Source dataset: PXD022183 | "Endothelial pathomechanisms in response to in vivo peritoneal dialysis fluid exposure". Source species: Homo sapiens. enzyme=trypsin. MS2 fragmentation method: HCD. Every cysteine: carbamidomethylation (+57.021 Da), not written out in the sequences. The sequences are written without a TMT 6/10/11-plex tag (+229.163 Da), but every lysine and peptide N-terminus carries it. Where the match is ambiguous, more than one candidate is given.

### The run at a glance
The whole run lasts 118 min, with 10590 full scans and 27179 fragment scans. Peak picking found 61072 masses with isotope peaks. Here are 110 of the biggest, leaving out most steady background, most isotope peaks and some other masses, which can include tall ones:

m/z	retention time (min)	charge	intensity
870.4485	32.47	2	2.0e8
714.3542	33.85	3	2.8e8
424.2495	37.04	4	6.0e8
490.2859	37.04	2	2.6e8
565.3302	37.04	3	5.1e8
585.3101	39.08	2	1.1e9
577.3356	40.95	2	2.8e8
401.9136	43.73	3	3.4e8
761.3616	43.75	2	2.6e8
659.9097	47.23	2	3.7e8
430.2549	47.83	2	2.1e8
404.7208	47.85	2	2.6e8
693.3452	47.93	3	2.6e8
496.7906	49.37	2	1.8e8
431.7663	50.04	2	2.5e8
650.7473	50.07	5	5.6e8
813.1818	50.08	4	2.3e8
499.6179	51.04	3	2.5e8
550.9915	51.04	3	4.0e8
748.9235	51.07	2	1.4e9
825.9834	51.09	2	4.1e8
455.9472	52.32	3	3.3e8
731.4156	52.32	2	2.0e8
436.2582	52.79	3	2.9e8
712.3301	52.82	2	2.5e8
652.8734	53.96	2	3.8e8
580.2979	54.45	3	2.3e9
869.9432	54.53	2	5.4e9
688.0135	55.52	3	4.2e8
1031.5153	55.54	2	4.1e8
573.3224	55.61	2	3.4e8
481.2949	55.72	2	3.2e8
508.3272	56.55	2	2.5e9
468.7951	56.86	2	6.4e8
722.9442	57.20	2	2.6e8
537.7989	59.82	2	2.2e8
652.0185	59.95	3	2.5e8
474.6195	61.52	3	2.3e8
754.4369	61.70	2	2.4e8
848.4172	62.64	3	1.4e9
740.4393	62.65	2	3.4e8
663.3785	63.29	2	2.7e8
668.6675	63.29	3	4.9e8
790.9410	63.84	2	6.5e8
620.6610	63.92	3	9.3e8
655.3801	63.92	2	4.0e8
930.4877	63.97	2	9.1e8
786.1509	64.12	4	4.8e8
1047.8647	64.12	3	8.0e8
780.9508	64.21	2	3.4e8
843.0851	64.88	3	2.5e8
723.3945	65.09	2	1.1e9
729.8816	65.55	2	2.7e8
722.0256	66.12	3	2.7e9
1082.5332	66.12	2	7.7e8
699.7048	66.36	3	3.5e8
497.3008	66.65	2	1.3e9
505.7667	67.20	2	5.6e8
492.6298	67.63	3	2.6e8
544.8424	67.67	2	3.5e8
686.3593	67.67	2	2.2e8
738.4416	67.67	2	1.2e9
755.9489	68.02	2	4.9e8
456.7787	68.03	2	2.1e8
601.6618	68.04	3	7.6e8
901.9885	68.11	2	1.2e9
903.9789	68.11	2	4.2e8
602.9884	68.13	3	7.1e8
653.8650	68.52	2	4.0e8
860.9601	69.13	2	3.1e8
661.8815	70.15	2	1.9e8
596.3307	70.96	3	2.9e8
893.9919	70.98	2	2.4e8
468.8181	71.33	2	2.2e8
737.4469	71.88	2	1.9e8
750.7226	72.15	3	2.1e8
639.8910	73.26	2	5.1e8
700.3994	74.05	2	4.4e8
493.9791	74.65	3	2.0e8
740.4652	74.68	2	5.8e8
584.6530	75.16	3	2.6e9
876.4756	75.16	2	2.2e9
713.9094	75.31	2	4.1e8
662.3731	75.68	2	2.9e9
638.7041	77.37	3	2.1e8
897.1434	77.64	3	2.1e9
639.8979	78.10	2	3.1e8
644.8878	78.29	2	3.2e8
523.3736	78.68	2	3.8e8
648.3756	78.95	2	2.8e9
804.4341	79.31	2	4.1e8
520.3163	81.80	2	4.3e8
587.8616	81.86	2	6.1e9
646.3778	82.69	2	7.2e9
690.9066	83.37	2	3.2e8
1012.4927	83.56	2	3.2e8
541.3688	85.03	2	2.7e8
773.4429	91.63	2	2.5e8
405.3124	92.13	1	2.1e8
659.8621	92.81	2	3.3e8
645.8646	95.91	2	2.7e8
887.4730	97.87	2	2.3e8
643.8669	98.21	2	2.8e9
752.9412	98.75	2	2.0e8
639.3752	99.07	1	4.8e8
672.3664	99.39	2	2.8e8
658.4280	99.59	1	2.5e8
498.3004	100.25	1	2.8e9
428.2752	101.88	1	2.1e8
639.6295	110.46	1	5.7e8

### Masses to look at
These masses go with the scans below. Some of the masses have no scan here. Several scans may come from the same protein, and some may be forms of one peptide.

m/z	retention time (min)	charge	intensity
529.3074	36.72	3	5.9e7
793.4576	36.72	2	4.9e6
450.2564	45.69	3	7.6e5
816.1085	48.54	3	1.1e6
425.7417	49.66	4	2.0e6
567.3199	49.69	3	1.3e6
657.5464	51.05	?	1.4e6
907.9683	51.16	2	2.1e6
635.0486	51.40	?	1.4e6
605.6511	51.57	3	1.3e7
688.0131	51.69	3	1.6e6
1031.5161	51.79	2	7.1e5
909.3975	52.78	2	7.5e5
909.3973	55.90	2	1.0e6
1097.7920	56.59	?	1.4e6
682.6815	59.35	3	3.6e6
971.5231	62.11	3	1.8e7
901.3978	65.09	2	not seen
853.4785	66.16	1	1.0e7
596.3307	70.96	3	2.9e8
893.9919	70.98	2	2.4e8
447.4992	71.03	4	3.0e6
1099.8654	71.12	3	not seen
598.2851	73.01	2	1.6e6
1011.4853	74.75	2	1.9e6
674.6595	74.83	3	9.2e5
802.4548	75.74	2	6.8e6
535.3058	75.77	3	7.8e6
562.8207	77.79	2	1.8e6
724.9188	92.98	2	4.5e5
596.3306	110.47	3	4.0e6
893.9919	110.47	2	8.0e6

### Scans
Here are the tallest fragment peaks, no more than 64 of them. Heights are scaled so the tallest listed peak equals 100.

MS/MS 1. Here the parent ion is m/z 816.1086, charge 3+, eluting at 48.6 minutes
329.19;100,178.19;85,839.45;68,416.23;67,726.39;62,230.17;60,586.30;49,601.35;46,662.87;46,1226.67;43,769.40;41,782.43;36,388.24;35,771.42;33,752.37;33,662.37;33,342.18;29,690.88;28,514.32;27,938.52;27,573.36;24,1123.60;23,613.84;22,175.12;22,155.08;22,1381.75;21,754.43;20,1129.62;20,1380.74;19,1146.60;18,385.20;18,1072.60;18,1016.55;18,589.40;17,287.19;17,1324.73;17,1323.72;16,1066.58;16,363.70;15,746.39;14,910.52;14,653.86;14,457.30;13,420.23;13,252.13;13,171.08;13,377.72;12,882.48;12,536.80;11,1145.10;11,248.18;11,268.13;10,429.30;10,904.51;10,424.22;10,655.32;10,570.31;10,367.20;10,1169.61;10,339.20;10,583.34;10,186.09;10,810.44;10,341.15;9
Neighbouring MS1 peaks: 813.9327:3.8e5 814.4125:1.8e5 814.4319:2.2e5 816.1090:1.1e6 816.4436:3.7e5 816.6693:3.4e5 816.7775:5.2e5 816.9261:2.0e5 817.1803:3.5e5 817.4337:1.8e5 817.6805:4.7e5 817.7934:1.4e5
Fragment annotation: b7 (839.45), b2 (416.23), tag ion (230.17), b4 (586.30), y11^2+i (662.87), y10 (1226.67), b6 (782.43), a2 (388.24), y11^2 (662.37), y12^2 (690.88), b8 (938.52), b10 (1123.60), y10^2 (613.84), y1 (175.12), int GP (155.08), y12+i (1381.75), a6 (754.43), y9 (1129.62), y12 (1380.74), y8 (1072.60), y3 (589.40), b1 (287.19), y11+i (1324.73), y11 (1323.72), b9 (1066.58), y13-NH3^2 (746.39), a8 (910.52), y11-NH3^2 (653.86), int PPGPA (420.23), int GPP (252.13), int P(+15.99)G (171.08), y16^2 (882.48), y8^2 (536.80), int P(+15.99)GP (268.13), y6 (904.51), int P(+15.99)GPVG (424.22), int P(+15.99)GPV (367.20), int QG (186.09)
Possible peptides:
#1 GEP(+15.99)GPVGVQGPPGPAGEEGKR [fair, 70%]
#2 none of these [speculative, 30%]
Source protein: Collagen alpha-1(I) chain (COL1A1, P02452), if the peptide is right

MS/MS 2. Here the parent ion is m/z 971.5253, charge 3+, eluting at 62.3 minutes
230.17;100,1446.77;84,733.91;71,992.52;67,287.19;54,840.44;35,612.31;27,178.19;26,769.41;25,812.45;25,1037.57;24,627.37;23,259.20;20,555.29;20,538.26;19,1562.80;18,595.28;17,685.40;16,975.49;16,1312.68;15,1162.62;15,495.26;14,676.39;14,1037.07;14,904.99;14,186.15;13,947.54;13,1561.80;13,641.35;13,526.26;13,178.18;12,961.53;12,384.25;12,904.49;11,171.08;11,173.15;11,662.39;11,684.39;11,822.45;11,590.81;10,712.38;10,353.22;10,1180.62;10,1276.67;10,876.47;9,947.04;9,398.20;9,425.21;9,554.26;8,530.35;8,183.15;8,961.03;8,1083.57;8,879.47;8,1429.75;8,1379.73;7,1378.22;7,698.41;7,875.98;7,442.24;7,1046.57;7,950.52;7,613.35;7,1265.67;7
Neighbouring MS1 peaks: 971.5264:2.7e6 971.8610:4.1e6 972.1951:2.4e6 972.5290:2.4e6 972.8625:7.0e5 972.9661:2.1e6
Fragment annotation: tag ion (230.17), y15 (1446.77), b12^2 (733.91), y10 (992.52), b1 (287.19), b8 (840.44), y6 (612.31), b7 (769.41), a8 (812.45), y19^2+i (1037.57), int PGKD (627.37), a1 (259.20), y5 (555.29), y5-NH3 (538.26), y16+i (1562.80), y6-NH3 (595.28), y10-NH3 (975.49), b25-NH3^2 (1312.68), y12 (1162.62), b11^2 (676.39), y19^2 (1037.07), b16^2+i (904.99), y16 (1561.80), b5 (641.35), b17^2+i (961.53), b2 (384.25), b16^2 (904.49), int P(+15.99)G (171.08), a6 (684.39), y8 (822.45), b6 (712.38), y13 (1276.67), int NGLP(+15.99) (398.20), y4-NH3 (425.21), b17^2 (961.03), y9 (879.47), y15-NH3 (1429.75), b15^2 (875.98), y4 (442.24), a5 (613.35)
Possible peptides:
#1 GPP(+15.99)GSAGAPGKDGLNGLP(+15.99)GPIGP(+15.99)P(+15.99)GPR [fair, 65%]
#2 none of these [speculative, 35%]
Source protein: Collagen alpha-1(I) chain (COL1A1, P02452), if the peptide is right

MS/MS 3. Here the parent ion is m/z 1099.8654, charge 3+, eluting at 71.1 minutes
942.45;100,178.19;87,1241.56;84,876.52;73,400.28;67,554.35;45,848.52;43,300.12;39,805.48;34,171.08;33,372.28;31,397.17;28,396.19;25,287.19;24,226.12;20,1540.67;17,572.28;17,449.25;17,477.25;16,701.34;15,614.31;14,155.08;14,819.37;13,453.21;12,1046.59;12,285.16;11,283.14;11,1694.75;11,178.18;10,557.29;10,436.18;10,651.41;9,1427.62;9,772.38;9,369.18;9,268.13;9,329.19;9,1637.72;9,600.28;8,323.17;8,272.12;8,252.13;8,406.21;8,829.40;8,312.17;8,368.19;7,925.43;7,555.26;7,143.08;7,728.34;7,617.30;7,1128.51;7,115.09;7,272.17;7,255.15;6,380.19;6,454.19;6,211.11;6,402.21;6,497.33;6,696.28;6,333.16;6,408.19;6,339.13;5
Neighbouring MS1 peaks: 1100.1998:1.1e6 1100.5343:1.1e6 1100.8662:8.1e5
Fragment annotation: y10 (942.45), y13 (1241.56), b8 (876.52), b2 (400.28), b4 (554.35), a8 (848.52), int P(+15.99)GE (300.12), b7 (805.48), int P(+15.99)G (171.08), a2 (372.28), int PP(+15.99)GE (397.17), int P(+15.99)GPQ (396.19), b1 (287.19), int PQ (226.12), y16 (1540.67), int PGPPGA (477.25), y7 (701.34), y6 (614.31), int PG (155.08), y17^2 (819.37), int P(+15.99)GPQG (453.21), b10 (1046.59), int GPQ (283.14), y18 (1694.75), y5 (557.29), b5 (651.41), y15 (1427.62), y8 (772.38), int P(+15.99)GP (268.13), y3 (329.19), y17 (1637.72), int P(+15.99)GPQGF (600.28), int PPGA (323.17), int PGP (252.13), int PGPPG (406.21), y9 (829.40), y3-NH3 (312.17), y10-NH3 (925.43), int P(+15.99)G-CO (143.08), y12 (1128.51), y2 (272.17), y2-NH3 (255.15), int PP(+15.99) (211.11), b3 (497.33), int QGF (333.16)
Possible peptides:
#1 GLPGPPGAP(+15.99)GPQGFQGPP(+15.99)GEP(+15.99)GEP(+15.99)GASGPMGPR [fair, 70%]
#2 none of these [speculative, 30%]
Source protein: Collagen alpha-1(I) chain (COL1A1, P02452), if the peptide is right

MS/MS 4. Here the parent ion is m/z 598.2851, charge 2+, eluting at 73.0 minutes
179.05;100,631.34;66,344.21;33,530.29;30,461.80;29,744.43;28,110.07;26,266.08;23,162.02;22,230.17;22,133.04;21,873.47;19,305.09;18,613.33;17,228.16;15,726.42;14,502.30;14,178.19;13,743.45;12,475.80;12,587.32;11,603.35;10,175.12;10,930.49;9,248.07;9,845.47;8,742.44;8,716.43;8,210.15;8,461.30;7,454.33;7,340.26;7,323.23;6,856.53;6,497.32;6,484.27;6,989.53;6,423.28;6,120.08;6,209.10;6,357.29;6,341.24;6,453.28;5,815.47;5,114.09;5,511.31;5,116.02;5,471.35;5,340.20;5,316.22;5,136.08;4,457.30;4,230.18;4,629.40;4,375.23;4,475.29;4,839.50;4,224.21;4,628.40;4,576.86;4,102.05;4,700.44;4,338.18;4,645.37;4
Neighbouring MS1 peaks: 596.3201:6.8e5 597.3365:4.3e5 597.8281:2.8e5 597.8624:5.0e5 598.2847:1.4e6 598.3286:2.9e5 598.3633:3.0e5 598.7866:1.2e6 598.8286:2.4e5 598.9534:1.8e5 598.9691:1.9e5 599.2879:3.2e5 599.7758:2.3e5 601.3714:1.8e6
Fragment annotation: y1 (179.05), b3 (631.34), b1 (344.21), b2 (530.29), b4 (744.43), y2 (266.08), tag ion (230.17), immonium C(cam) (133.04), b5 (873.47), y3-H2O (305.09), b3-H2O (613.33), b4-H2O (726.42), a2 (502.30), a3 (603.35), b6 (930.49), y2-H2O (248.07), a5 (845.47), a4 (716.43), a1 (316.22), immonium E (102.05)
Possible peptides:
#1 NWTLEGSC [firm, 99%]
Source protein: Phosphoribosylformylglycinamidine synthase (PFAS, O15067)

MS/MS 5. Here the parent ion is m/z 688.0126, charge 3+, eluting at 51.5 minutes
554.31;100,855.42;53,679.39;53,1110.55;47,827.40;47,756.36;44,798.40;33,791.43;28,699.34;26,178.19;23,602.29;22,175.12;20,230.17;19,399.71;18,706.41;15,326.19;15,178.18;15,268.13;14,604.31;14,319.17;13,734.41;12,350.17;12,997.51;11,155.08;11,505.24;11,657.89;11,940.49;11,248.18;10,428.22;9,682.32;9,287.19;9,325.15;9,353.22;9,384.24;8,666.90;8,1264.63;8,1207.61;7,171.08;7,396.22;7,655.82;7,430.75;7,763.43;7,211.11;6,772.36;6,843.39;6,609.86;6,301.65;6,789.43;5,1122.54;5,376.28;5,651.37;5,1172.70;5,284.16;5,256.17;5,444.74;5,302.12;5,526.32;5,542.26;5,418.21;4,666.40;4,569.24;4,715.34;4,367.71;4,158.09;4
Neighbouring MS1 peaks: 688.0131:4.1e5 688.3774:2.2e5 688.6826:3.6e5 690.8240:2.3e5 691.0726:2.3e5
Fragment annotation: b4 (554.31), b7 (855.42), y12 (1110.55), y9 (827.40), y8 (756.36), b6 (798.40), b7-CH4SO (791.43), y7 (699.34), y6 (602.29), y1 (175.12), tag ion (230.17), int PP(+15.99)G (268.13), y13^2 (604.31), y3 (319.17), b6-CH4SO (734.41), y7^2 (350.17), y11 (997.51), int GP (155.08), y5 (505.24), y10 (940.49), y7-NH3 (682.32), b1 (287.19), int GPP(+15.99)G (325.15), b2 (384.24), y14 (1264.63), y13 (1207.61), int P(+15.99)G (171.08), int PP(+15.99) (211.11), y6^2 (301.65), b10 (1122.54), b5 (651.37), int P(+15.99)GL (284.16), int GPM(+15.99) (302.12), a4 (526.32), int PP(+15.99)GPM(+15.99)G (569.24), y1-NH3 (158.09)
Possible peptides:
#1 GPP(+15.99)GPM(+15.99)GPP(+15.99)GLAGPPGESGR [fair, 70%]
#2 none of these [speculative, 30%]
Source protein: Collagen alpha-1(I) chain (COL1A1, P02452), if the peptide is right

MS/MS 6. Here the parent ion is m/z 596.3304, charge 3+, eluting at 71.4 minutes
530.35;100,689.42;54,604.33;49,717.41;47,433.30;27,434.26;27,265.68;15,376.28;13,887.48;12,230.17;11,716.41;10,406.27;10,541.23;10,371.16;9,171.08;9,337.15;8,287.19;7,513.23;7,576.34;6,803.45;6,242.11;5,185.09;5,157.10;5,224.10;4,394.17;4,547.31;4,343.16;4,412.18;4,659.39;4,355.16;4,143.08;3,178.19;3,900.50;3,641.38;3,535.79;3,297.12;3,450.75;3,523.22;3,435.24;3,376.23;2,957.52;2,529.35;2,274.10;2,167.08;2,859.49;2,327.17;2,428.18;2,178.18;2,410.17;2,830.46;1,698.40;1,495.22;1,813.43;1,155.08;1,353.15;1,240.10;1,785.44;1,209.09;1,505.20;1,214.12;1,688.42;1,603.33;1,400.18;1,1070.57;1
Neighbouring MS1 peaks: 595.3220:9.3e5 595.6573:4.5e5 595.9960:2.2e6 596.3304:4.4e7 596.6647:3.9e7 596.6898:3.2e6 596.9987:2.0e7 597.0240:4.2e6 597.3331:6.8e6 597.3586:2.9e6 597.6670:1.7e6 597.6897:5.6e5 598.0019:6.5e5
Fragment annotation: y3 (530.35), a5 (689.42), b4 (604.33), b5 (717.41), y2 (433.30), b2 (434.26), y3^2 (265.68), y1 (376.28), b7 (887.48), tag ion (230.17), y5 (716.41), a2 (406.27), int P(+15.99)GPSGE (541.23), int PSGE (371.16), int P(+15.99)G (171.08), b1 (287.19), a4 (576.34), y6 (803.45), int GPS (242.11), int PS (185.09), int PS-CO (157.10), int GPS-H2O (224.10), b3 (547.31), int P(+15.99)GPSG (412.18), y4 (659.39), int P(+15.99)GPS (355.16), int P(+15.99)G-CO (143.08), y7 (900.50), y4-H2O (641.38), y9^2 (535.79), y7^2 (450.75), y8 (957.52), int SGE (274.10), int PS-H2O (167.08), a7 (859.49), b6 (830.46), y5-H2O (698.40), int GP (155.08), y6-H2O (785.44), y9 (1070.57)
Possible peptides:
#1 GFP(+15.99)GLP(+15.99)GPSGEPGK [good, 90%]
Source protein: Collagen alpha-1(I) chain (COL1A1, P02452) (or a close relative)

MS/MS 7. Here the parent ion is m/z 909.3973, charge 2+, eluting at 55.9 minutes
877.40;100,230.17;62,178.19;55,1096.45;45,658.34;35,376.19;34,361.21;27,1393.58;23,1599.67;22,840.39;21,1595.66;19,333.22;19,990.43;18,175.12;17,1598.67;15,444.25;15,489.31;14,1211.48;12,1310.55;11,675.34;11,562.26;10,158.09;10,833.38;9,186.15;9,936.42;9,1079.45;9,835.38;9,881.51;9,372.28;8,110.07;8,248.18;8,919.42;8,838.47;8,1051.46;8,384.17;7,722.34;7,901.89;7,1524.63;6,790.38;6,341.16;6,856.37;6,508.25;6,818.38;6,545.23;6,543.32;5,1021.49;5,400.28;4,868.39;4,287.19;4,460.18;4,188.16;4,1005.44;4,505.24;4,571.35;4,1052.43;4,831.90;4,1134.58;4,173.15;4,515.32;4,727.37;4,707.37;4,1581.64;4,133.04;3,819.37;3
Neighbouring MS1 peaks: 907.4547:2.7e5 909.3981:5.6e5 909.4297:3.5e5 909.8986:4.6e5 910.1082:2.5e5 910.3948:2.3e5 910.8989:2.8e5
Fragment annotation: prec-CH4SO^2 (877.40), tag ion (230.17), y10 (1096.45), b4-CH4SO (658.34), y4 (376.19), b1 (361.21), y13-CH4SO (1393.58), a1 (333.22), y1 (175.12), b2-CH4SO (444.25), y11 (1211.48), y12 (1310.55), y7 (675.34), y6 (562.26), y1-NH3 (158.09), y9 (936.42), b7-CH4SO (1079.45), y8 (835.38), b6-CH4SO (919.42), b4 (722.34), b2 (508.25), b5-CH4SO (818.38), y6-NH3 (545.23), b3-CH4SO (543.32), int CLGE (460.18), y5 (505.24), immonium C(cam) (133.04)
Possible peptides:
#1 MM(+15.99)VDCTCLGEGSGR [firm, 98%]
Source protein: Fibronectin (FN1, P02751)

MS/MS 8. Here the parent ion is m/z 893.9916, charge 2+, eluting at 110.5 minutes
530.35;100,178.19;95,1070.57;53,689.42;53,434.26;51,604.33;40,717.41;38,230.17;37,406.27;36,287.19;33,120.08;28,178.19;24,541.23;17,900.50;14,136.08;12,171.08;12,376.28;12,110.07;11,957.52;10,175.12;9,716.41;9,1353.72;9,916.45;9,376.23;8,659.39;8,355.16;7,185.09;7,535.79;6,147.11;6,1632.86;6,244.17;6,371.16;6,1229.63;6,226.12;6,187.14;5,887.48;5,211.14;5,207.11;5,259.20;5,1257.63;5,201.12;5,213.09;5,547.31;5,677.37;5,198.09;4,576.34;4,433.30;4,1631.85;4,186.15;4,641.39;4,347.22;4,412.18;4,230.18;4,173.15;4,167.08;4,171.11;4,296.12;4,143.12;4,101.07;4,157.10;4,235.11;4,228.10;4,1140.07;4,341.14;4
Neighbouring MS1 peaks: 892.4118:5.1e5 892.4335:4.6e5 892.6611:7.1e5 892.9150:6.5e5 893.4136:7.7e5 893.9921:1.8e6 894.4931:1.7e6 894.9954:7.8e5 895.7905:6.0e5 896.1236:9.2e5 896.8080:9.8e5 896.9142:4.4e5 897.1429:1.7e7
Same neutral mass as scan 6, in a different charge state, but 39 min later. Shared peaks include that scan's y2, y3, y4, y5, y7, y8, y9 and y9^2.
Fragment annotation: y3 (530.35), y9 (1070.57), a5 (689.42), b2 (434.26), b4 (604.33), b5 (717.41), tag ion (230.17), a2 (406.27), b1 (287.19), immonium F (120.08), int P(+15.99)GPSGE (541.23), y7 (900.50), int P(+15.99)G (171.08), y1 (376.28), y8 (957.52), y5 (716.41), y12 (1353.72), y4 (659.39), int P(+15.99)GPS (355.16), int PS (185.09), y9^2 (535.79), int PSGE (371.16), a11 (1229.63), b7 (887.48), a1 (259.20), b11 (1257.63), b3 (547.31), y12^2 (677.37), a4 (576.34), y2 (433.30), y4-H2O (641.39), int P(+15.99)GPSG (412.18), int PS-H2O (167.08), int GL (171.11), int GL-CO (143.12), int PS-CO (157.10)
Possible peptides:
#1 GFP(+15.99)GLP(+15.99)GPSGEPGK [good, 90%]
Source protein: Collagen alpha-1(I) chain (COL1A1, P02452) (or a close relative)

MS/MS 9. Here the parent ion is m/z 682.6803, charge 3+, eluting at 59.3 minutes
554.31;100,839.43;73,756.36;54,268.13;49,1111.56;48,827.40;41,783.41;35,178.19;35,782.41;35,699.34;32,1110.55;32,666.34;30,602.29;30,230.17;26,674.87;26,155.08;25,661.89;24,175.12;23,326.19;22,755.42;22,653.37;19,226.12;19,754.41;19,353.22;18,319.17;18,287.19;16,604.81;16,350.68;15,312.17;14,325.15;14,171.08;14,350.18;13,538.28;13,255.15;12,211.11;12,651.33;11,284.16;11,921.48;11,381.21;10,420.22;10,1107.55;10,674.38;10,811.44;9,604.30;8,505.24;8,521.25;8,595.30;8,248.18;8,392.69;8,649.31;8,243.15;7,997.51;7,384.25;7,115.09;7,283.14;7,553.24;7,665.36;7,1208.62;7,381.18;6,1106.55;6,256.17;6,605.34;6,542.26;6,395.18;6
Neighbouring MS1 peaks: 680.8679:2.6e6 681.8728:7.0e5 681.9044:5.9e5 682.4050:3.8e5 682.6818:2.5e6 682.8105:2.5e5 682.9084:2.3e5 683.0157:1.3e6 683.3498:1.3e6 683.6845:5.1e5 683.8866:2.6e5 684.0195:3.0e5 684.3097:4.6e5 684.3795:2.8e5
Fragment annotation: b4 (554.31), b7 (839.43), y8 (756.36), int PP(+15.99)G (268.13), y9 (827.40), b6 (782.41), y7 (699.34), y12 (1110.55), y6 (602.29), tag ion (230.17), int GP (155.08), y1 (175.12), int AGP (226.12), a6 (754.41), y3 (319.17), b1 (287.19), int GPP(+15.99)G (325.15), int P(+15.99)G (171.08), y7^2 (350.18), int PP(+15.99) (211.11), int P(+15.99)GL (284.16), int PP(+15.99)GL (381.21), a7 (811.44), y13^2 (604.30), y5 (505.24), y13-H2O^2 (595.30), y11 (997.51), b2 (384.25), int PP(+15.99)GPMG (553.24), int PPGE (381.18), b10 (1106.55)
Possible peptides:
#1 GPP(+15.99)GPMGPP(+15.99)GLAGPPGESGR [fair, 70%]
#2 none of these [speculative, 30%]
Source protein: Collagen alpha-1(I) chain (COL1A1, P02452), if the peptide is right

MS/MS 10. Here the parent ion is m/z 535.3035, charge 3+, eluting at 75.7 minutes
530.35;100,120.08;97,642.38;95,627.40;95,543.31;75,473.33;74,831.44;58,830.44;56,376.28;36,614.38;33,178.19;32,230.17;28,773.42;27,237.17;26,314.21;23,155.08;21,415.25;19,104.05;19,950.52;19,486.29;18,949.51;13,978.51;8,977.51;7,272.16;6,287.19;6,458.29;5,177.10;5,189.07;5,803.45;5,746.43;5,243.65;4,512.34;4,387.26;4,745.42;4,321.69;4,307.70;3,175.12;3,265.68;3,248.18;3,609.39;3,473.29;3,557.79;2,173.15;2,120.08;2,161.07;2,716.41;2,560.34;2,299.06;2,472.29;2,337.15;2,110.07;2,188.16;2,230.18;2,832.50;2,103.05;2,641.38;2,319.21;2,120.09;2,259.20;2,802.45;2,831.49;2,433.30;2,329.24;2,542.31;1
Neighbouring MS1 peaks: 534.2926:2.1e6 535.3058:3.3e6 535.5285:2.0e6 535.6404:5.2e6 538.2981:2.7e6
Fragment annotation: y3 (530.35), immonium F (120.08), b5 (642.38), y4 (627.40), b4 (543.31), y2 (473.33), b7+i (831.44), b7 (830.44), y1 (376.28), a5 (614.38), tag ion (230.17), b6 (773.42), y2^2 (237.17), y4^2 (314.21), int PG (155.08), b2 (415.25), immonium M (104.05), b3 (486.29), a8 (949.51), b8+i (978.51), b8 (977.51), b1 (287.19), a3 (458.29), int MG (189.07), y3-H2O (512.34), a2 (387.26), a6 (745.42), y3^2 (265.68), y4-H2O (609.39), int MG-CO (161.07), a1 (259.20), prec^2 (802.45), y6 (831.49)
Possible peptides:
#1 GQAGVMGFPGPK [good, 90%]
Source protein: Collagen alpha-1(I) chain (COL1A1, P02452)

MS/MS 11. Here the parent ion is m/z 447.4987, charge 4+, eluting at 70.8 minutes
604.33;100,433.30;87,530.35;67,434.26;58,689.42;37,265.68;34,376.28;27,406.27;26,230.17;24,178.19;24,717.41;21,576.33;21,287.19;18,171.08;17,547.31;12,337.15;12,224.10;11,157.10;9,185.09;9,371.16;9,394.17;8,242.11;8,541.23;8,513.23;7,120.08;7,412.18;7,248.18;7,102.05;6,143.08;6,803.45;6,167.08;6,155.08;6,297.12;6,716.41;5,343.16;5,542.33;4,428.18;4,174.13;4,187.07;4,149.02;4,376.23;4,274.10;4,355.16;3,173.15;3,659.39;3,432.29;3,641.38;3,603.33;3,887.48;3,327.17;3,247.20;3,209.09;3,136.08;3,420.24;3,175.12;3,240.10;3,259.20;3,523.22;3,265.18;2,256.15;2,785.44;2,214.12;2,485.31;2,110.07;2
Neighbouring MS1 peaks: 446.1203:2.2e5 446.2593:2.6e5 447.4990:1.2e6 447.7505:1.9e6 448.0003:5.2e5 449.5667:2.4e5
The same neutral mass as scan 8, in a different charge state, but 40 min earlier. Recurring here: scan 8's b4, b5, b7, y1, y2, y3, y4 and y5.
Fragment annotation: b4 (604.33), y2 (433.30), y3 (530.35), b2 (434.26), a5 (689.42), y3^2 (265.68), y1 (376.28), a2 (406.27), tag ion (230.17), b5 (717.41), a4 (576.33), b1 (287.19), int P(+15.99)G (171.08), b3 (547.31), int GPS-H2O (224.10), int PS-CO (157.10), int PS (185.09), int PSGE (371.16), int GPS (242.11), int P(+15.99)GPSGE (541.23), immonium F (120.08), int P(+15.99)GPSG (412.18), immonium E (102.05), int P(+15.99)G-CO (143.08), y6 (803.45), int PS-H2O (167.08), int GP (155.08), y5 (716.41), int GE (187.07), int SGE (274.10), int P(+15.99)GPS (355.16), y4 (659.39), y4-H2O (641.38), b7 (887.48), a1 (259.20), y6-H2O (785.44)
Possible peptides:
#1 GFP(+15.99)GLP(+15.99)GPSGEPGK [fair, 75%]
#2 none of these [speculative, 25%]
Source protein: Collagen alpha-1(I) chain (COL1A1, P02452) (or a close relative), if the peptide is right

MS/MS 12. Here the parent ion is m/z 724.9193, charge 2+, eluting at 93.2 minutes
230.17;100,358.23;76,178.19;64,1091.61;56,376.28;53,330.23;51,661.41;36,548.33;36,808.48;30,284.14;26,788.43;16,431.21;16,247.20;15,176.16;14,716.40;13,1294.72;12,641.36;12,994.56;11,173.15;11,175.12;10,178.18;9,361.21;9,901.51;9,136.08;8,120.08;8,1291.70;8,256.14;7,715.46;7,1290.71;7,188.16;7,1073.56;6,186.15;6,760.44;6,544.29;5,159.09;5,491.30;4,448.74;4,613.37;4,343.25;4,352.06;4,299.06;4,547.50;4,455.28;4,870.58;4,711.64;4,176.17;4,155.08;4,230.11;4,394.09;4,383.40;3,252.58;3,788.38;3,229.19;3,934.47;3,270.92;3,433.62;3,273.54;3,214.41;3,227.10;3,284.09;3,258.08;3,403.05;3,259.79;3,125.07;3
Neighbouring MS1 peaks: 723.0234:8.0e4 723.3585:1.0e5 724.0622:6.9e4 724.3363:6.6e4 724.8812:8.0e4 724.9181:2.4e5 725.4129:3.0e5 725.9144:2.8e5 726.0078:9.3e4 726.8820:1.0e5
Fragment annotation: tag ion (230.17), b1 (358.23), y7 (1091.61), y1 (376.28), a1 (330.23), y4 (661.41), y3 (548.33), y5 (808.48), int PW (284.14), b4 (788.43), int PWF (431.21), prec-NH3^2 (716.40), b3 (641.36), y6 (994.56), b5 (901.51), immonium F (120.08), int PW-CO (256.14), b7 (1073.56), a4 (760.44), int PWFL (544.29), immonium W (159.09), y2 (491.30), a3 (613.37), b2 (455.28)
Possible peptides:
#1 QPWFLGDK [firm, 99%]
Source protein: Glutathione S-transferase Mu 2 (GSTM2, P28161)

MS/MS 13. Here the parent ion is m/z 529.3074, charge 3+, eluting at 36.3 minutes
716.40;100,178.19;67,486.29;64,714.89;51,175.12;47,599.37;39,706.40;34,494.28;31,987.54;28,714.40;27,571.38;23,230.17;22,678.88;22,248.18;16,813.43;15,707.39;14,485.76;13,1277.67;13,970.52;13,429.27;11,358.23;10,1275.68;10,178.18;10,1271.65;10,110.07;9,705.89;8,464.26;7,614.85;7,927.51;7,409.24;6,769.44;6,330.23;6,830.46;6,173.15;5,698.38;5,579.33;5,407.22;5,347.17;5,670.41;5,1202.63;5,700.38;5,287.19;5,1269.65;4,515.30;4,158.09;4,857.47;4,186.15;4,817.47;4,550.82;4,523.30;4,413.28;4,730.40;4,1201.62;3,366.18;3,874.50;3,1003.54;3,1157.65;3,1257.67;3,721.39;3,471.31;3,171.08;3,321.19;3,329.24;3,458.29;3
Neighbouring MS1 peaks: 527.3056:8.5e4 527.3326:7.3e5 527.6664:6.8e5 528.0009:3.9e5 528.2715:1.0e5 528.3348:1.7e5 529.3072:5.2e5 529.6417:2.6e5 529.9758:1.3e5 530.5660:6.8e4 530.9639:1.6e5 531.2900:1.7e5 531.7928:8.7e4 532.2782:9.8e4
Fragment annotation: b4 (486.29), y1 (175.12), b5 (599.37), b11^2 (706.40), y7^2 (494.28), y7 (987.54), a5 (571.38), tag ion (230.17), int P(+15.99)GP(+15.99)KGD (813.43), y7-NH3^2 (485.76), y7-NH3 (970.52), b3 (429.27), b2 (358.23), y10^2 (614.85), y5^2 (409.24), b7 (769.44), a2 (330.23), y9^2 (579.33), y3 (347.17), b1 (287.19), y1-NH3 (158.09), y6-NH3 (857.47), y5 (817.47), y8^2 (550.82), prec-H2O^3 (523.30), y6 (874.50), y9 (1157.65), int P(+15.99)K (471.31), int P(+15.99)G (171.08), a4 (458.29)
Possible peptides:
#1 GAAGLP(+15.99)GP(+15.99)KGDR [good, 90%]
Source protein: Collagen alpha-1(I) chain (COL1A1, P02452)

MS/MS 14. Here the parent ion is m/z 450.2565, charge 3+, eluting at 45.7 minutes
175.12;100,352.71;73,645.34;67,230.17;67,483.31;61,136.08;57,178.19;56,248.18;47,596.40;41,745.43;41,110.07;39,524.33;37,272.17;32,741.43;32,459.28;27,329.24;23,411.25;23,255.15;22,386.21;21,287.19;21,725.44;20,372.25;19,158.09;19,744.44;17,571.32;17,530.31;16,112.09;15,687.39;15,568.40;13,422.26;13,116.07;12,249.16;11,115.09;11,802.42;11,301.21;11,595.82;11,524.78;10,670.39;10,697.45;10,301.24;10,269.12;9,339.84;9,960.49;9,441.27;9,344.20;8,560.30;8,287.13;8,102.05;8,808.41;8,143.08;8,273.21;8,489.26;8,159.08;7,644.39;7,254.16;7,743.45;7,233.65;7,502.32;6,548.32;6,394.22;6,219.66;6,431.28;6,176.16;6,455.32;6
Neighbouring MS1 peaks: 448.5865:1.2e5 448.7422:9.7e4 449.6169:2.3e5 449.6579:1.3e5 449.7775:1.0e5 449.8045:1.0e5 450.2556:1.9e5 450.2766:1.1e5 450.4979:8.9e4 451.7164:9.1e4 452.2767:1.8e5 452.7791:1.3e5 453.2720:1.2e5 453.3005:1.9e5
Fragment annotation: y1 (175.12), y5^2 (352.71), b5 (645.34), tag ion (230.17), immonium Y (136.08), y4-NH3 (524.33), y2 (272.17), b3 (459.28), y3-NH3 (411.25), y2-NH3 (255.15), b2 (372.25), y1-NH3 (158.09), b4 (530.31), immonium R-NH3 (112.09), y5-NH3 (687.39), y6-NH3 (802.42), b1 (301.21), y9^2 (524.78), y8-NH3 (960.49), b3-H2O (441.27), y5-NH3^2 (344.20), b6 (808.41), a1 (273.21), y8^2 (489.26), int AS (159.08), y2-H2O (254.16), a4 (502.32), a3 (431.28)
Possible peptides:
#1 AASADYLRPR [firm, 99%]
Source protein: Eukaryotic translation initiation factor 4E transporter (EIF4ENIF1, Q9NRA8)

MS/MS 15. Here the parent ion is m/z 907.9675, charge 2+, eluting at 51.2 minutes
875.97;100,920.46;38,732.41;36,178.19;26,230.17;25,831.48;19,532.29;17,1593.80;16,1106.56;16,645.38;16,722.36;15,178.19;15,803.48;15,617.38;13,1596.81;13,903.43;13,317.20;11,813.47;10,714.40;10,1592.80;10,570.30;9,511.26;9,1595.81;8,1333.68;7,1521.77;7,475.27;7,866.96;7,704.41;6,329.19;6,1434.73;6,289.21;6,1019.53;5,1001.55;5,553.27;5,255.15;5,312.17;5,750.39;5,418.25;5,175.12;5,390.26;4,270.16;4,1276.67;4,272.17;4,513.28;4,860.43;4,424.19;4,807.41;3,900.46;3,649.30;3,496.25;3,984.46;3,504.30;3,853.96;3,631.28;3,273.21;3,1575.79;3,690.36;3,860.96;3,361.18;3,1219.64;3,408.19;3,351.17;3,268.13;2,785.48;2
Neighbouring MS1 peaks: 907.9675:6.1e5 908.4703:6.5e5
Fragment annotation: prec-CH4SO^2 (875.97), y10-CH4SO (920.46), b6 (732.41), tag ion (230.17), b7 (831.48), b4 (532.29), y12-CH4SO (1106.56), b5 (645.38), a7 (803.48), a5 (617.38), b1 (317.20), b7-H2O (813.47), b6-H2O (714.40), y6 (570.30), y15-CH4SO (1333.68), b3 (475.27), a6 (704.41), y3 (329.19), y16-CH4SO (1434.73), a1 (289.21), y11-CH4SO (1019.53), b9 (1001.55), y6-NH3 (553.27), y2-NH3 (255.15), y3-NH3 (312.17), y8-CH4SO (750.39), b2 (418.25), y1 (175.12), a2 (390.26), y14-CH4SO (1276.67), y2 (272.17), y5 (513.28), y9-CH4SO (807.41), y5-NH3 (496.25), y10 (984.46), a4 (504.30), y13-CH4SO (1219.64), int P(+15.99)GP (268.13)
Possible peptides:
#1 STGGISVP(+15.99)GPM(+15.99)GPSGPR [tentative, 45%]
#2 STGGISVP(+15.99)GP(+15.99)MGPSGPR [speculative, 25%]
#3 none of these [speculative, 30%]
Positional isomers that this scan does not fully resolve.
Source protein: Collagen alpha-1(I) chain (COL1A1, P02452), if the peptide is right

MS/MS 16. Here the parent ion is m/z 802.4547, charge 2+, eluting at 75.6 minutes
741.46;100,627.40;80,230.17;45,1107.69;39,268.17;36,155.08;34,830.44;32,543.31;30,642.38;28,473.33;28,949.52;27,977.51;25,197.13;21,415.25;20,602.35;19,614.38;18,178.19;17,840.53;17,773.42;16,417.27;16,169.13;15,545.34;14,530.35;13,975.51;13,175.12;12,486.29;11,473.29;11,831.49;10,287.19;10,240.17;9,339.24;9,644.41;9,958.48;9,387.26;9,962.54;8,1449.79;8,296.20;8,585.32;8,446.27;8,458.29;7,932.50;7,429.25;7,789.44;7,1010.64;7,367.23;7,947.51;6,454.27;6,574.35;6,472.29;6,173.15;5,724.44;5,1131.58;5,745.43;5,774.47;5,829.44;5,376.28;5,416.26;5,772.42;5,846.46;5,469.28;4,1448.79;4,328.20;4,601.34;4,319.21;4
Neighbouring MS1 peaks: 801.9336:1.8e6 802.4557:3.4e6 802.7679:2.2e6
Same neutral mass as scan 10, at another charge and at about the same time. Shared peaks include that scan's b6, b7, b8, y1, y2, y3, y4 and y6.
Fragment annotation: y4 (627.40), tag ion (230.17), b7 (830.44), b4 (543.31), b5 (642.38), y2 (473.33), a8 (949.52), b8 (977.51), b2 (415.25), a5 (614.38), b6 (773.42), y3 (530.35), b3 (486.29), y6 (831.49), b1 (287.19), a2 (387.26), y7 (962.54), a3 (458.29), b10 (1131.58), a6 (745.43), y5 (774.47), y1 (376.28)
Possible peptides:
#1 GQAGVMGFPGPK [firm, 99%]
Source protein: Collagen alpha-1(I) chain (COL1A1, P02452)

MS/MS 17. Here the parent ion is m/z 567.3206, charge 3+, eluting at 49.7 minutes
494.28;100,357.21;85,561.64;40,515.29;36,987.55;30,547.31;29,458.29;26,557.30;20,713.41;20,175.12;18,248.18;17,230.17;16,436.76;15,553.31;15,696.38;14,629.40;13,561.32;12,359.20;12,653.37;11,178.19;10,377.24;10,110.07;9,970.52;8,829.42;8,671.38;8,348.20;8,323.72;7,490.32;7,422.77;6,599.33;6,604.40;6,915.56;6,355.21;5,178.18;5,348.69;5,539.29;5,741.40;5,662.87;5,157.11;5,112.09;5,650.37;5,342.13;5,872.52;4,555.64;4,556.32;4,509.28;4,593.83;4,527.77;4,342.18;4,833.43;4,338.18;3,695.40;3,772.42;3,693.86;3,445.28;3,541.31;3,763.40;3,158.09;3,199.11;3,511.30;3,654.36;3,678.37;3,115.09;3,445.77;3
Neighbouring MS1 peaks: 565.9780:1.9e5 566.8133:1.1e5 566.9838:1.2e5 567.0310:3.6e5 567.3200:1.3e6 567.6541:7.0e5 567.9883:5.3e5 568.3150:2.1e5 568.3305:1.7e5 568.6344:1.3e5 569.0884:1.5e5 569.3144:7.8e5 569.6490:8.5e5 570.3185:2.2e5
Fragment annotation: b6^2 (494.28), y6^2 (357.21), prec-NH3^3 (561.64), b6 (987.55), y6 (713.41), y1 (175.12), tag ion (230.17), b5^2 (436.76), y6-NH3 (696.38), b3-NH3 (629.40), prec-H2O^3 (561.32), y3 (359.20), b1 (377.24), b6-NH3 (970.52), b9^2 (671.38), y6-H2O^2 (348.20), b3^2 (323.72), b2 (490.32), y5-NH3 (599.33), int PTR (355.21), y6-NH3^2 (348.69), int PTRPS (539.29), b9-NH3^2 (662.87), y1-H2O (157.11), immonium R-NH3 (112.09), int PED (342.13), b5 (872.52), y9^2 (527.77), y3-NH3 (342.18), y6-H2O (695.40), y1-NH3 (158.09), int PT (199.11)
Possible peptides:
#1 FLRPEDPTRPSR [firm, 99%]
Source protein: Phosphoribosylformylglycinamidine synthase (PFAS, O15067)

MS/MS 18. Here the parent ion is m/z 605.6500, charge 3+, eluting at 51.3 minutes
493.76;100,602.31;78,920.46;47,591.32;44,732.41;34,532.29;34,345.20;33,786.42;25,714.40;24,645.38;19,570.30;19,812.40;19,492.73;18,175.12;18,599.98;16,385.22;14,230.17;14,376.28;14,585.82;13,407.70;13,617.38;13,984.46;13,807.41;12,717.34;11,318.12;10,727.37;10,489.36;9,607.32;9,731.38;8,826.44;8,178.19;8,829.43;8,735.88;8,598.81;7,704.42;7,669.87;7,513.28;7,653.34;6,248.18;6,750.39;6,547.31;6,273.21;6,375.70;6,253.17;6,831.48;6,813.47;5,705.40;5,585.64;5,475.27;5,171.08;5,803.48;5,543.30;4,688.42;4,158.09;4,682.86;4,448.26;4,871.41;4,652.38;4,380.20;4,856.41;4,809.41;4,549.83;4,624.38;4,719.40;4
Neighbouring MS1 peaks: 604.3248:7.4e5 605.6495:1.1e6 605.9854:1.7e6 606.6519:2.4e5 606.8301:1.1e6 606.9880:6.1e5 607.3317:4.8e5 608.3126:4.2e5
Fragment annotation: y10-CH4SO (920.46), b6 (732.41), b4 (532.29), b6-H2O (714.40), b5 (645.38), y6 (570.30), y10^2 (492.73), y1 (175.12), prec-NH3^3 (599.98), tag ion (230.17), y8^2 (407.70), a5 (617.38), y10 (984.46), y9-CH4SO (807.41), y7 (717.34), a6 (704.42), y5 (513.28), y7-CH4SO (653.34), y8-CH4SO (750.39), y8-CH4SO^2 (375.70), b7 (831.48), b7-H2O (813.47), b3 (475.27), a7 (803.48), y1-NH3 (158.09), y9 (871.41)
Possible peptides:
#1 STGGISVP(+15.99)GPM(+15.99)GPSGPR [good, 90%]
Source protein: Collagen alpha-1(I) chain (COL1A1, P02452)

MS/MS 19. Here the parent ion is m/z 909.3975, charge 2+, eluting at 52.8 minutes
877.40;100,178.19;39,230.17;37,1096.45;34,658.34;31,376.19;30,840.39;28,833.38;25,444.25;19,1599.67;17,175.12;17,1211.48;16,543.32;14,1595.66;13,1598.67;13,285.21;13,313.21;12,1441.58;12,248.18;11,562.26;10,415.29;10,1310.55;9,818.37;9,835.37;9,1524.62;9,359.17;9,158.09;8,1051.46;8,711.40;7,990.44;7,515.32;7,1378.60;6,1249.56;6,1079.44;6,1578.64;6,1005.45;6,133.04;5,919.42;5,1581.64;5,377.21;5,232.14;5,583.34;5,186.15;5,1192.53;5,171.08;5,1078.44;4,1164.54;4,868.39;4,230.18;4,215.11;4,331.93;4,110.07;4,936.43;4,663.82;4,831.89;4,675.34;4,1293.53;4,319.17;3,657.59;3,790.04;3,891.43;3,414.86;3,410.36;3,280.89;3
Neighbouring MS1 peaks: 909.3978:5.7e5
Same precursor as scan 7, but 3 min earlier. A modification may sit on another residue here, which would move the fragments between the two sites. Shared peaks include that scan's y4, y6, y7, y8, y9, y10, y11 and y12.
Fragment annotation: prec-CH4SO^2 (877.40), tag ion (230.17), y10 (1096.45), b4-CH4SO (658.34), y4 (376.19), b2-CH4SO (444.25), y1 (175.12), y11 (1211.48), b3-CH4SO (543.32), y13 (1441.58), y6 (562.26), y12 (1310.55), b5-CH4SO (818.37), y8 (835.37), y4-NH3 (359.17), y1-NH3 (158.09), b10-CH4SO (1378.60), b9-CH4SO (1249.56), y10-H2O+i (1079.44), immonium C(cam) (133.04), b6-CH4SO (919.42), b1 (377.21), y2 (232.14), b8-CH4SO (1192.53), y10-H2O (1078.44), y2-NH3 (215.11), y9 (936.43), y7 (675.34), y12-NH3 (1293.53), y3 (319.17)
Possible peptides:
#1 M(+15.99)MVDCTCLGEGSGR [firm, 99%]
Source protein: Fibronectin (FN1, P02751)

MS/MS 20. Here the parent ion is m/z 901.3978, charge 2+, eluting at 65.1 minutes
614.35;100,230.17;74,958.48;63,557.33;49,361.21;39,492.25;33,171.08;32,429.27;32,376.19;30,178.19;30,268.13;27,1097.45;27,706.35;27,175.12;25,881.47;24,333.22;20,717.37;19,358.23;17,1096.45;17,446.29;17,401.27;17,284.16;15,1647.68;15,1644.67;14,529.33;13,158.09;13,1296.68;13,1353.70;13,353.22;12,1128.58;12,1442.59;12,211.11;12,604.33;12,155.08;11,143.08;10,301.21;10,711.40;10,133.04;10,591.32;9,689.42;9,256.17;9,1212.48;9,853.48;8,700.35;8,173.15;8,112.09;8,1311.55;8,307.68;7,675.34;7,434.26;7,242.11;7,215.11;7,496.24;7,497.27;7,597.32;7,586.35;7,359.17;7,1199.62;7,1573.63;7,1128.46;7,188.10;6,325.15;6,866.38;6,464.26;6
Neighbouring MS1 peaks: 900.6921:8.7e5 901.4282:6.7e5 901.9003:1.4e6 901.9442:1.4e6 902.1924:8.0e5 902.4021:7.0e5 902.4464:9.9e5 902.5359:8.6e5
Compared with scan 7, the neutral mass is about 16.00 Da lighter. The peaks in common include that scan's b1, y1, y4, y7 and y10. Shifted by that mass: scan 7's b2 to 492.25, b4 to 706.35.
Fragment annotation: tag ion (230.17), b1 (361.21), b2 (492.25), y4 (376.19), b4 (706.35), y1 (175.12), a1 (333.22), y10 (1096.45), y1-NH3 (158.09), immonium C(cam) (133.04), b3 (591.32), immonium R-NH3 (112.09), y7 (675.34), y2-NH3 (215.11), y4-NH3 (359.17), b5 (866.38), a2 (464.26)
Possible peptides:
#1 MMVDCTCLGEGSGR [firm, 99%]
Source protein: Fibronectin (FN1, P02751)

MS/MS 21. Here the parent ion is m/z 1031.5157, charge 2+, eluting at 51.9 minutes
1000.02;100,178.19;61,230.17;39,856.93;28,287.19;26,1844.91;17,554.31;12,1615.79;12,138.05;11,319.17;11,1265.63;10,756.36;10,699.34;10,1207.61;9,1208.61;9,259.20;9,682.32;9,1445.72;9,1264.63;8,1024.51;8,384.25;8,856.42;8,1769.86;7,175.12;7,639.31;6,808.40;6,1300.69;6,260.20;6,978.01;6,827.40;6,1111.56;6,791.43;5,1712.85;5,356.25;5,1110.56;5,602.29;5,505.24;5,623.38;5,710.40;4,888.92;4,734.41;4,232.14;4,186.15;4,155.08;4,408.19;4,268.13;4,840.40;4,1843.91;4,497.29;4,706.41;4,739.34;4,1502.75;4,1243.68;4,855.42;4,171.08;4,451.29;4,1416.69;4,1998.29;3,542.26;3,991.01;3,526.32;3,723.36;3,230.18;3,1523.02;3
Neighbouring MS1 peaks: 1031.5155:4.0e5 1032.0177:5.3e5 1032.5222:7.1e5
Fragment annotation: tag ion (230.17), b1 (287.19), b4 (554.31), y3 (319.17), y14+i (1265.63), y8 (756.36), y7 (699.34), y13 (1207.61), y13+i (1208.61), a1 (259.20), y7-NH3 (682.32), y14 (1264.63), b2 (384.25), y1 (175.12), y9 (827.40), y12+i (1111.56), b7-CH4SO (791.43), a2 (356.25), y12 (1110.56), y6 (602.29), y5 (505.24), b6-CH4SO (734.41), y2 (232.14), int PP(+15.99)G (268.13), b3 (497.29), y8-NH3 (739.34), b7 (855.42), a4 (526.32)
Possible peptides:
#1 GPP(+15.99)GPM(+15.99)GPP(+15.99)GLAGPPGESGR [fair, 65%]
#2 GPP(+15.99)GP(+15.99)MGPP(+15.99)GLAGPPGESGR [speculative, 5%]
#3 none of these [speculative, 30%]
Positional isomers that this scan does not fully resolve.
Source protein: Collagen alpha-1(I) chain (COL1A1, P02452), if the peptide is right

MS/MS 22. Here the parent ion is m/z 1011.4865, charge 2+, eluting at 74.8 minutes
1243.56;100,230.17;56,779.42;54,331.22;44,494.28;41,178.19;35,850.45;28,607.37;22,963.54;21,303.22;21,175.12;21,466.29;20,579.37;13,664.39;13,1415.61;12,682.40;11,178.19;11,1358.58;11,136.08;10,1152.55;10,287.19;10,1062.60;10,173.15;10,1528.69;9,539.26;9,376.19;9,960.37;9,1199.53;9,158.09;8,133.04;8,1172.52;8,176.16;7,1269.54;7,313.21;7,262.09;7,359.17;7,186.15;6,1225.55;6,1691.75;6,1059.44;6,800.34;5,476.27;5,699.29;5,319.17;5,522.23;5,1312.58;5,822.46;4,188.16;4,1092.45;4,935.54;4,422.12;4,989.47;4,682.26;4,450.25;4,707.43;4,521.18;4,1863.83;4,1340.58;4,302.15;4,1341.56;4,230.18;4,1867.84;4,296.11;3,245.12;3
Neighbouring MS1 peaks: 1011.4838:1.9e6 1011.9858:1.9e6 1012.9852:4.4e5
Fragment annotation: y11 (1243.56), tag ion (230.17), b5 (779.42), b1 (331.22), b2 (494.28), b6 (850.45), b3 (607.37), b7 (963.54), a1 (303.22), y1 (175.12), a2 (466.29), a3 (579.37), b4 (664.39), y13 (1415.61), y12 (1358.58), immonium Y (136.08), b8 (1062.60), y14 (1528.69), y5 (539.26), y4 (376.19), y8 (960.37), y1-NH3 (158.09), immonium C(cam) (133.04), y10 (1172.52), int CT (262.09), y4-NH3 (359.17), y11-H2O (1225.55), y15 (1691.75), y9 (1059.44), y7 (800.34), b2-H2O (476.27), y6 (699.29), y3 (319.17), y5-NH3 (522.23), a6 (822.46), a7 (935.54), int CTC (422.12), y6-NH3 (682.26), int VCTC (521.18), y12-H2O (1340.58), y3-NH3 (302.15), y12-NH3 (1341.56), y2-NH3 (245.12)
Possible peptides:
#1 TYLGN(+0.98)ALVCTCYGGSR [firm, 99%]
Source protein: Fibronectin (FN1, P02751)

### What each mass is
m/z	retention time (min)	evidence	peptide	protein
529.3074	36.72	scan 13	GAAGLP(+15.99)GP(+15.99)KGDR	COL1A1
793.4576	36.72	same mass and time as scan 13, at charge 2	GAAGLP(+15.99)GP(+15.99)KGDR	COL1A1
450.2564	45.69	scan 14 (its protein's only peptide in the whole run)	AASADYLRPR	EIF4ENIF1 (rests on one peptide)
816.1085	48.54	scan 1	GEP(+15.99)GPVGVQGPPGPAGEEGKR (uncertain)	COL1A1, if the peptide is right
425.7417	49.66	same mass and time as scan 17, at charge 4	FLRPEDPTRPSR	PFAS
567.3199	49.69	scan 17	FLRPEDPTRPSR	PFAS
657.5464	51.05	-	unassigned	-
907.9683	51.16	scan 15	STGGISVP(+15.99)GPM(+15.99)GPSGPR (only a guess)	COL1A1, if the peptide is right
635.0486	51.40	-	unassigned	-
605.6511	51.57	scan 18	STGGISVP(+15.99)GPM(+15.99)GPSGPR	COL1A1
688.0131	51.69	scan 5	GPP(+15.99)GPM(+15.99)GPP(+15.99)GLAGPPGESGR (uncertain)	COL1A1, if the peptide is right
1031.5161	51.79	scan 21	GPP(+15.99)GPM(+15.99)GPP(+15.99)GLAGPPGESGR (uncertain)	COL1A1, if the peptide is right
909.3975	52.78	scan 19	M(+15.99)MVDCTCLGEGSGR	FN1
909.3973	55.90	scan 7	MM(+15.99)VDCTCLGEGSGR	FN1
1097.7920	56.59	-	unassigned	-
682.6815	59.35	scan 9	GPP(+15.99)GPMGPP(+15.99)GLAGPPGESGR (uncertain)	COL1A1, if the peptide is right
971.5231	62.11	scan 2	GPP(+15.99)GSAGAPGKDGLNGLP(+15.99)GPIGP(+15.99)P(+15.99)GPR (uncertain)	COL1A1, if the peptide is right
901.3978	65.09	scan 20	MMVDCTCLGEGSGR	FN1
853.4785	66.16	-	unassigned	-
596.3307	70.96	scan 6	GFP(+15.99)GLP(+15.99)GPSGEPGK	COL1A1 (or a close relative)
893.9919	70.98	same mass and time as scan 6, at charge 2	GFP(+15.99)GLP(+15.99)GPSGEPGK	COL1A1 (or a close relative)
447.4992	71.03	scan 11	GFP(+15.99)GLP(+15.99)GPSGEPGK (uncertain)	COL1A1 (or a close relative), if the peptide is right
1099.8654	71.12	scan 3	GLPGPPGAP(+15.99)GPQGFQGPP(+15.99)GEP(+15.99)GEP(+15.99)GASGPMGPR (uncertain)	COL1A1, if the peptide is right
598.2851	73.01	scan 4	NWTLEGSC	PFAS
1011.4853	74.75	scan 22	TYLGN(+0.98)ALVCTCYGGSR	FN1
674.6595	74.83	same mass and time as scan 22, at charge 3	TYLGN(+0.98)ALVCTCYGGSR	FN1
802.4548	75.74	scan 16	GQAGVMGFPGPK	COL1A1
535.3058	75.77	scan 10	GQAGVMGFPGPK	COL1A1
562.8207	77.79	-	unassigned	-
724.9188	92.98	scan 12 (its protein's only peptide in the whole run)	QPWFLGDK	GSTM2 (rests on one peptide)
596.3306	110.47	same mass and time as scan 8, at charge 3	GFP(+15.99)GLP(+15.99)GPSGEPGK	COL1A1 (or a close relative)
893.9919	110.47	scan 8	GFP(+15.99)GLP(+15.99)GPSGEPGK	COL1A1 (or a close relative)

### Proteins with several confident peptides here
- Scans 4 and 17: 2 peptides of Phosphoribosylformylglycinamidine synthase (PFAS, O15067). These scans cover residues 283-294 and 1331-1338 of its 1338 residues.
- Scans 6, 8, 10, 13, 16 and 18: 4 peptides of Collagen alpha-1(I) chain (COL1A1, P02452). These scans cover residues 171-187, 575-586, 734-745 and 971-984 of its 1464 residues. 1 of the peptides could also come from a close relative. Scans 1, 2, 3, 5, 9, 11, 15 and 21 may belong here too.
- Scans 7, 19, 20 and 22: 2 peptides of Fibronectin (FN1, P02751). These scans cover residues 68-83 and 209-222 of its 2477 residues.